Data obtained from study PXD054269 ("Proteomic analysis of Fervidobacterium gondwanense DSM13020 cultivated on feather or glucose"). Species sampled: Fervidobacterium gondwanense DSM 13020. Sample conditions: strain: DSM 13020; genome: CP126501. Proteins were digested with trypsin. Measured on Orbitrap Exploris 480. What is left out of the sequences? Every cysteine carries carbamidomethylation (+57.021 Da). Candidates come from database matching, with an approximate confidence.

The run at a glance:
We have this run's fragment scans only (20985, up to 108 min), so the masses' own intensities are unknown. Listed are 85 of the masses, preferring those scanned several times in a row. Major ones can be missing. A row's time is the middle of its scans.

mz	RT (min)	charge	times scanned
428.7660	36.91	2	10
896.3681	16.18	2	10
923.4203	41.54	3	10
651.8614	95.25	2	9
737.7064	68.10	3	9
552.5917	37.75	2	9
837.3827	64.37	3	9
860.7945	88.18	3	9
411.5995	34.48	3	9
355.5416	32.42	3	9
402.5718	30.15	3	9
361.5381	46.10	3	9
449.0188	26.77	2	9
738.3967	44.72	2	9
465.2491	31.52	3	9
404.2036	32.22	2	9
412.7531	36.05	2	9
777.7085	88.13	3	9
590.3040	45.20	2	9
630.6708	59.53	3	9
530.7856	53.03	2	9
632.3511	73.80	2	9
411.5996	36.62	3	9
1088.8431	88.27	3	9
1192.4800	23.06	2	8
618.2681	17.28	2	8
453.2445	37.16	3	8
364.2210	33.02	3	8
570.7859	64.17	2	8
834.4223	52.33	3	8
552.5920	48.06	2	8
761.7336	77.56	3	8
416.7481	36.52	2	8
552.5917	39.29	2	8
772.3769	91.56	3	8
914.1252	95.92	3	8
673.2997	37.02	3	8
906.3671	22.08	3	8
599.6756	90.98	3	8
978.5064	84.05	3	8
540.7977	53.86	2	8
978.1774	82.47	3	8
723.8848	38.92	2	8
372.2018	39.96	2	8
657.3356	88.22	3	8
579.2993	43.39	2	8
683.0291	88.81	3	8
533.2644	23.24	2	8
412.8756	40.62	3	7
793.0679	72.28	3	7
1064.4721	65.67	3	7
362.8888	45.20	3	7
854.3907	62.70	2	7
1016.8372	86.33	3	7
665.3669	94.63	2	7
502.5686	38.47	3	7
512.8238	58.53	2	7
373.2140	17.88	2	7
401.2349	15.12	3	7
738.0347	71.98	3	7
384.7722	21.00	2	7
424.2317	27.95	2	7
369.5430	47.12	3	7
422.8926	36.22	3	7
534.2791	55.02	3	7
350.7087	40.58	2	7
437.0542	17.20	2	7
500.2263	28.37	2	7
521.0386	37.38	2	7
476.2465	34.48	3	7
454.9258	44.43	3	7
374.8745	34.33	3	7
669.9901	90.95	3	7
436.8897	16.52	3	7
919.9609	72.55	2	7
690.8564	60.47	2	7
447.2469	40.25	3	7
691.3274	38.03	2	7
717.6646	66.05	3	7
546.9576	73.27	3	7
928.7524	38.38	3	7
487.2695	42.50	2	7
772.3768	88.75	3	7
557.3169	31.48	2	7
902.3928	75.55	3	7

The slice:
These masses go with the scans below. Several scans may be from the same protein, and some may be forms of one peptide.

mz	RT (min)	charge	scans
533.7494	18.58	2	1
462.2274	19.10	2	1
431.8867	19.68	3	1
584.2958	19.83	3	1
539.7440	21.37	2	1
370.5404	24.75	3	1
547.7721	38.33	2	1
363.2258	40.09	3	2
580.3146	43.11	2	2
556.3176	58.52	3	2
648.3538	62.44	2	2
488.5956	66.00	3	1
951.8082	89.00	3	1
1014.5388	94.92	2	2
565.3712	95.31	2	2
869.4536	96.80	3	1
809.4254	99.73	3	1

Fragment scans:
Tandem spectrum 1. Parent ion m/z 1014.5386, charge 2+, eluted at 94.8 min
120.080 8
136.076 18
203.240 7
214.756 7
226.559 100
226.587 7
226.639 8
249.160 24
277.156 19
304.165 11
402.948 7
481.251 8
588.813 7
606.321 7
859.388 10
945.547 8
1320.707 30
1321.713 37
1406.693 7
What each peak is: immonium F at 120.08, immonium Y at 136.08, a2 at 249.16, b2 at 277.16, int FGV at 304.17, b4 at 481.25, y9 at 945.55, y12 at 1320.71, y12 13C at 1321.71
Peptide candidates:
1. YIFGVQPDYTLEGTLIAK	0.60
2. something else	0.40
Source protein: Amino acid/amide ABC transporter substrate-binding protein, HAAT family (SAMN02745226_00639, A0A1M7S888), if the peptide is right

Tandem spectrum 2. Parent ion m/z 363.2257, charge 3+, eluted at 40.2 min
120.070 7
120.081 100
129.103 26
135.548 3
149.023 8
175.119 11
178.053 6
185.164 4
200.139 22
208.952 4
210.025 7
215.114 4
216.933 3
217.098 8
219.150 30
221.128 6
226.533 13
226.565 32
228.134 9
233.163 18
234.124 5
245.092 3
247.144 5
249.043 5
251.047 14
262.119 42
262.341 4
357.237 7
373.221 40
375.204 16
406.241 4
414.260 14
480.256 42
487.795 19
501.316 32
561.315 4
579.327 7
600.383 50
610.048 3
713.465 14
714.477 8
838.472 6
What each peak is: immonium F at 120.08, y1 at 175.12, int NI-CO at 200.14, int NI at 228.13, a2 at 233.16, int FN-CO at 234.12, int FN at 262.12, y6++ at 357.24, y3 at 373.22, b3 at 375.20, y7++ at 414.26, y8++ at 487.80, y4 at 501.32, y5 at 600.38, y6 at 713.47
Peptide candidates:
1. LFNIVKPTR	0.99
Source protein: Pantothenate synthetase (panC, A0A1M7S0U7)

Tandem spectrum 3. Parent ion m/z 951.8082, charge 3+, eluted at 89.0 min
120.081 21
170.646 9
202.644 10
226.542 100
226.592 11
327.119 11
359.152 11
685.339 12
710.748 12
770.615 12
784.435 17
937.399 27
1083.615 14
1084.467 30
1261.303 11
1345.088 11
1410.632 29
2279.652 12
What each peak is: immonium F at 120.08, b6 at 685.34, b7 at 784.44, y8 at 937.40, b10 at 1083.62, y9 at 1084.47, y12 at 1410.63
Peptide candidates:
1. KENDVVVVSIFVNPTQFGPNEDYSR	0.90
Source protein: Pantothenate synthetase (panC, A0A1M7S0U7)

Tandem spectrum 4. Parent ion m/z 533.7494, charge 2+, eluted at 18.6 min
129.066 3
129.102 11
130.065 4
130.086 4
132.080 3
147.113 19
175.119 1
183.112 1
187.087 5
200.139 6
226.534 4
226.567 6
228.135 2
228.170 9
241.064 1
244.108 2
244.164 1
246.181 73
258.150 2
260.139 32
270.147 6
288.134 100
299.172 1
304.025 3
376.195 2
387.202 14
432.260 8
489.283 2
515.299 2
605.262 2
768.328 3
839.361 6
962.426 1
What each peak is: y1 at 175.12, a2 at 200.14, b2 at 228.14, b3 at 299.17, y3 at 376.20, y5 at 605.26, y6 at 768.33, y7 at 839.36
Peptide candidates:
1. NLAYNDSNR	0.90
Source protein: GLUG domain-containing protein (SAMN02745226_00307, A0A1M7RXU6)

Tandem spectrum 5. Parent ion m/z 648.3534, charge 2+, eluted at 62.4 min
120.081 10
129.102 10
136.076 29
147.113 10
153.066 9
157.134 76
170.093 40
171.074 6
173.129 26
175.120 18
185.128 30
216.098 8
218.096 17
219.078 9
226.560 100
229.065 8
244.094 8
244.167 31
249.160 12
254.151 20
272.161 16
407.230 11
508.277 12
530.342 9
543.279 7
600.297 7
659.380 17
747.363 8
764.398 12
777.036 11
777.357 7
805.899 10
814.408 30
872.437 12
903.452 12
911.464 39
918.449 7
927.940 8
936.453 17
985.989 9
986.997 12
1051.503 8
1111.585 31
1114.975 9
What each peak is: immonium F at 120.08, y1-H2O at 129.10, immonium Y at 136.08, y1 at 147.11, a2 at 157.13, b2 at 185.13, y2 at 244.17, b3-H2O at 254.15, b3 at 272.16, y3 at 407.23, y4 at 508.28, y6-NH3 at 747.36, y6 at 764.40, y7 at 911.46, y9 at 1111.59
Peptide candidates:
1. AISIFQQTYPK	0.99
Source protein: Amino acid/amide ABC transporter substrate-binding protein, HAAT family (SAMN02745226_00639, A0A1M7S888)

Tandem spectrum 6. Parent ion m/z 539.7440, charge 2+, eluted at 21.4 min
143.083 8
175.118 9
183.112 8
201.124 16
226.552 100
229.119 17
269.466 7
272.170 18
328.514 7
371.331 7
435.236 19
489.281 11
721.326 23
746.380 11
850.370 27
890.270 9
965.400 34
What each peak is: y1 at 175.12, a2 at 201.12, b2 at 229.12, y2 at 272.17, y3 at 435.24, y6 at 721.33, y7 at 850.37, y8 at 965.40
Peptide candidates:
1. IDEGNDYPR	0.99
Source protein: GLUG domain-containing protein (SAMN02745226_00307, A0A1M7RXU6)

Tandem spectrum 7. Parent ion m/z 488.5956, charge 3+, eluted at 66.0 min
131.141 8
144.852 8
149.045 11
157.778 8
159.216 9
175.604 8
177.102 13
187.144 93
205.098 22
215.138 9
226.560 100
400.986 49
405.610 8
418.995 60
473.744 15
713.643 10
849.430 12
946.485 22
What each peak is: a2 at 187.14, b2 at 215.14, y8++ at 473.74, y7 at 849.43, y8 at 946.49
Peptide candidates:
1. TIGFVPTMGYLHK	0.85
2. something else	0.15
Source protein: Pantothenate synthetase (panC, A0A1M7S0U7)

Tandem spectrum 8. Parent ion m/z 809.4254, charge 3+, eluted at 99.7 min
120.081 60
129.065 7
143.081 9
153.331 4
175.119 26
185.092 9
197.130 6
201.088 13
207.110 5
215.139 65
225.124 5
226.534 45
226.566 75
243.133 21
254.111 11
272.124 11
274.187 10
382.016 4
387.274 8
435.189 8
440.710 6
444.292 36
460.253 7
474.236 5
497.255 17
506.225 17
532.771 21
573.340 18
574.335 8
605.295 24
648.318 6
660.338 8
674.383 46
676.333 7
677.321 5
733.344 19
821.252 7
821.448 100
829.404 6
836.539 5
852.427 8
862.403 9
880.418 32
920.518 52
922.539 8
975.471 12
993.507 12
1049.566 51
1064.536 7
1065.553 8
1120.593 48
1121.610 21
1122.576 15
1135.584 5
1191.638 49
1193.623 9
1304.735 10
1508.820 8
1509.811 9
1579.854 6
What each peak is: immonium F at 120.08, int AG at 129.07, int AA at 143.08, y1 at 175.12, int PS at 185.09, int AE at 201.09, a2 at 215.14, b2-H2O at 225.12, b2 at 243.13, int PSS-H2O at 254.11, int PSS at 272.12, y2 at 274.19, y3 at 387.27, int PSSY at 435.19, y4 at 444.29, int PSSYA at 506.23, y5 at 573.34, int PSSYAV at 605.30, y6 at 674.38, b6 at 677.32, y7 at 821.45, b8-H2O at 829.40, y8 at 920.52, b10 at 975.47, y9 at 1049.57, y10 at 1120.59, y11 at 1191.64, y12 at 1304.74, y14 at 1508.82, y14 13C at 1509.81, y15 at 1579.85
Peptide candidates:
1. EIPSSYAVAGFIAAEVFTEGLVR	0.99
Source protein: Amino acid/amide ABC transporter substrate-binding protein, HAAT family (SAMN02745226_00639, A0A1M7S888)

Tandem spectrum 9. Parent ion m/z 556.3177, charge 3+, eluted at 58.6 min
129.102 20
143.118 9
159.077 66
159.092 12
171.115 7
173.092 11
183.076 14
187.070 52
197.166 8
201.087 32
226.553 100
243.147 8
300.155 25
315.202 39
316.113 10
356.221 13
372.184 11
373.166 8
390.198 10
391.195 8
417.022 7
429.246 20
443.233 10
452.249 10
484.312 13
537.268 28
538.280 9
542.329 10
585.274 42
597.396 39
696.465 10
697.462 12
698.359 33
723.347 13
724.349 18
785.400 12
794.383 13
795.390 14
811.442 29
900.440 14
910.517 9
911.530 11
What each peak is: y1-H2O at 129.10, y3 at 315.20, y4 at 429.25, b4 at 484.31, y5 at 542.33, b5 at 597.40, b6 at 696.47, y8 at 900.44
Peptide candidates:
1. KIELIVADDQLNPAK	0.99
Source protein: Amino acid/amide ABC transporter substrate-binding protein, HAAT family (SAMN02745226_00639, A0A1M7S888)

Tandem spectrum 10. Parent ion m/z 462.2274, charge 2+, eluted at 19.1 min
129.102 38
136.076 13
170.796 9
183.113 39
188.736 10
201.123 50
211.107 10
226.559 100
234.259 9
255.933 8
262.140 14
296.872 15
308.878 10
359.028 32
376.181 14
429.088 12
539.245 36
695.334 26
What each peak is: y1-H2O at 129.10, immonium Y at 136.08, a2 at 201.12, b2-H2O at 211.11, y2 at 262.14, y3 at 376.18, y4 at 539.25, y6 at 695.33
Peptide candidates:
1. EVGVYNDK	0.99
Source protein: Amino acid/amide ABC transporter substrate-binding protein, HAAT family (SAMN02745226_00639, A0A1M7S888)

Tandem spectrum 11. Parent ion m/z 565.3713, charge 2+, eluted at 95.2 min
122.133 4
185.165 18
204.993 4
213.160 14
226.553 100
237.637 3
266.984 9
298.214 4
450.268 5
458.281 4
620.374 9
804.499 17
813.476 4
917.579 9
What each peak is: a2 at 185.17, b2 at 213.16, int LIA at 298.21, y4 at 450.27, y6 at 620.37, y8 at 804.50, y9 at 917.58
Peptide candidates:
1. VLIALAVFVGK	0.90
Source protein: Pantothenate synthetase (panC, A0A1M7S0U7)

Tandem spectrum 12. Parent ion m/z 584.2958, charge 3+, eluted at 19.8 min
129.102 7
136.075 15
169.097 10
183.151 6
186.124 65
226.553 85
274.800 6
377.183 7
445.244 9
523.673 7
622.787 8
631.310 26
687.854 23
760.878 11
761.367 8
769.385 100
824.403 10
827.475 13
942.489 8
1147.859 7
What each peak is: immonium Y at 136.08, a2 at 186.12, b3 at 377.18, y7++ at 445.24, y10++ at 631.31, y11++ at 687.85, y12-NH3++ at 760.88, y12++ at 769.39
Peptide candidates:
1. NVYLNEEERKEATR	0.90
Source protein: Pantothenate synthetase (panC, A0A1M7S0U7)

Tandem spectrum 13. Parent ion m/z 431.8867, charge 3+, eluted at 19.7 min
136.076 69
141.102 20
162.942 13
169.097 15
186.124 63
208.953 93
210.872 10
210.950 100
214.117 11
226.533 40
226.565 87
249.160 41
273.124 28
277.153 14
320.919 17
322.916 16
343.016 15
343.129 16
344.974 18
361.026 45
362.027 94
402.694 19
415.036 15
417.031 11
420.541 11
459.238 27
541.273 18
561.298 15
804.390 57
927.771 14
What each peak is: immonium Y at 136.08, a2 at 186.12, b2 at 214.12, y6++ at 402.69, y7++ at 459.24, y4 at 561.30, y6 at 804.39
Peptide candidates:
1. NVYLNEEERK	0.90
Source protein: Pantothenate synthetase (panC, A0A1M7S0U7)

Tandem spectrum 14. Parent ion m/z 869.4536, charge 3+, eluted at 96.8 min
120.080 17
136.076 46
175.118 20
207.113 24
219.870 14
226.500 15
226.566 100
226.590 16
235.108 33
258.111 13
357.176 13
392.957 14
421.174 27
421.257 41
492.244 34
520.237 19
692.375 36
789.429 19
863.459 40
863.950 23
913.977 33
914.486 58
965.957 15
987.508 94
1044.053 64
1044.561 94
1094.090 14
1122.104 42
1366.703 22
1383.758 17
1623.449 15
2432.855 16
What each peak is: immonium F at 120.08, immonium Y at 136.08, y1 at 175.12, a2 at 207.11, b2 at 235.11, int AEG at 258.11, int AEGV at 357.18, b4 at 421.17, y3 at 421.26, a5 at 492.24, b5 at 520.24, y12++ at 692.38, y6 at 789.43, y15++ at 863.46, y16++ at 913.98, y16++ 13C at 914.49, b18++ at 987.51, y18++ at 1044.05, y18++ 13C at 1044.56, y20++ at 1122.10, y12-NH3 at 1366.70, y12 at 1383.76
Peptide candidates:
1. YAEGVIFTGWVPLATPDRPDFVR	0.99
Source protein: Amino acid/amide ABC transporter substrate-binding protein, HAAT family (SAMN02745226_00639, A0A1M7S888)

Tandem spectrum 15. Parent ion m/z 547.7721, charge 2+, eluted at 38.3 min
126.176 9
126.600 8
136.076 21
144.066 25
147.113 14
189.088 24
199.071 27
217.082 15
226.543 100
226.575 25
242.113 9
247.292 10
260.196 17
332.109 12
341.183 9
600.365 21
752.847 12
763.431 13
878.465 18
What each peak is: immonium Y at 136.08, y1 at 147.11, a2 at 189.09, b2-H2O at 199.07, b2 at 217.08, int SGP at 242.11, y2 at 260.20, b3 at 332.11, int SGPV at 341.18, y6 at 600.37, y7 at 763.43, y8 at 878.47
Peptide candidates:
1. DTDYSGPVIK	0.99
Source protein: Amino acid/amide ABC transporter substrate-binding protein, HAAT family (SAMN02745226_00639, A0A1M7S888)

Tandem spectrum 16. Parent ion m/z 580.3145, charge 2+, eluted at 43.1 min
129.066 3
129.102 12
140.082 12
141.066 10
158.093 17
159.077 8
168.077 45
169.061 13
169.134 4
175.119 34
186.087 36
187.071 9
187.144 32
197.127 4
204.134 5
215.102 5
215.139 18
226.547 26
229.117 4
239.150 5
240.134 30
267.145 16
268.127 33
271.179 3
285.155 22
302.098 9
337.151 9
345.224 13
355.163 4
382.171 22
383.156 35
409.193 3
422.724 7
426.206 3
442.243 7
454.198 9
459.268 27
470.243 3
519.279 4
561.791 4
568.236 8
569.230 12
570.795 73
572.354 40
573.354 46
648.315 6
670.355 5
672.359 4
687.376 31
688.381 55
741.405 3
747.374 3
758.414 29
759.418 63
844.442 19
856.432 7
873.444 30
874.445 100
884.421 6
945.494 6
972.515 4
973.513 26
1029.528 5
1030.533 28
What each peak is: y1-H2O at 129.10, a2 at 187.14, b2-H2O at 197.13, y2 at 204.13, b2 at 215.14, y8++ at 422.72, y5 at 519.28, y6 at 648.32, y8 at 844.44, y9 at 945.49
Peptide candidates:
1. TLTPVESIDGK	0.90
Source protein: Pantothenate synthetase (panC, A0A1M7S0U7)
Probably co-isolated: QGVDADINGLR [z=2] - y1 at 175.12, b2 at 186.09, b3 at 285.16, y3 at 345.22, y4 at 459.27, y5 at 572.35, y6 at 687.38, y7 at 758.41, y8 at 873.44, y9 at 972.52, y10 at 1029.53

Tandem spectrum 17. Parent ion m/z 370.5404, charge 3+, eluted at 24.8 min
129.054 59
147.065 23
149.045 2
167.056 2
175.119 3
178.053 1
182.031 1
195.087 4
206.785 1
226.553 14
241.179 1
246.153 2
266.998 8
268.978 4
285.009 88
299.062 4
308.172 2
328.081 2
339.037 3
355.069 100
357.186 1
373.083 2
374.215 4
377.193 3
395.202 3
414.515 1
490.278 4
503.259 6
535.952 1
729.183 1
What each peak is: y1 at 175.12, b2 at 195.09, y2 at 246.15, b3 at 308.17, y3-NH3 at 357.19, y3 at 374.22, b4-H2O at 377.19, b4 at 395.20, b5-H2O at 490.28, y4 at 503.26
Peptide candidates:
1. GHLSLVEQAR	0.90
Source protein: Pantothenate synthetase (panC, A0A1M7S0U7)

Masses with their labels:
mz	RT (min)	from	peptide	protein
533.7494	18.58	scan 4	NLAYNDSNR	GLUG domain-containing protein (A0A1M7RXU6)
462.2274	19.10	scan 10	EVGVYNDK	Amino acid/amide ABC transporter substrate-binding protein, HAAT family (A0A1M7S888)
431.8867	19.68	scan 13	NVYLNEEERK	panC
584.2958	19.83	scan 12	NVYLNEEERKEATR	panC
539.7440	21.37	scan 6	IDEGNDYPR	GLUG domain-containing protein (A0A1M7RXU6)
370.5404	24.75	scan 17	GHLSLVEQAR	panC
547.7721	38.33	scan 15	DTDYSGPVIK	Amino acid/amide ABC transporter substrate-binding protein, HAAT family (A0A1M7S888)
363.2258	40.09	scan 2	LFNIVKPTR	panC
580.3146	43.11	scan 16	TLTPVESIDGK	panC
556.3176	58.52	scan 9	KIELIVADDQLNPAK	Amino acid/amide ABC transporter substrate-binding protein, HAAT family (A0A1M7S888)
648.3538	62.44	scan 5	AISIFQQTYPK	Amino acid/amide ABC transporter substrate-binding protein, HAAT family (A0A1M7S888)
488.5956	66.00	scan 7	TIGFVPTMGYLHK	panC
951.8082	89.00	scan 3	KENDVVVVSIFVNPTQFGPNEDYSR	panC
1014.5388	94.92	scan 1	YIFGVQPDYTLEGTLIAK (uncertain)	Amino acid/amide ABC transporter substrate-binding protein, HAAT family (A0A1M7S888), if the peptide is right
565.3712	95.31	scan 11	VLIALAVFVGK	panC
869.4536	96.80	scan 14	YAEGVIFTGWVPLATPDRPDFVR	Amino acid/amide ABC transporter substrate-binding protein, HAAT family (A0A1M7S888)
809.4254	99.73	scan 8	EIPSSYAVAGFIAAEVFTEGLVR	Amino acid/amide ABC transporter substrate-binding protein, HAAT family (A0A1M7S888)

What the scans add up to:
- Scans 2, 3, 7, 11, 12, 13, 16 and 17: 8 peptides of Pantothenate synthetase (panC, A0A1M7S0U7). These scans cover residues 23-70, 135-143, 188-201 and 248-269 of its 280 residues.
- Scans 4 and 6: 2 peptides of GLUG domain-containing protein (SAMN02745226_00307, A0A1M7RXU6). These scans cover residues 488-496 and 729-737 of its 742 residues.
- Scans 5, 8, 9, 10, 14 and 15: 6 peptides of Amino acid/amide ABC transporter substrate-binding protein, HAAT family (SAMN02745226_00639, A0A1M7S888). These scans cover residues 20-27, 68-82, 205-214, 266-288 and 293-326 of its 386 residues. Scan 1 may belong here too.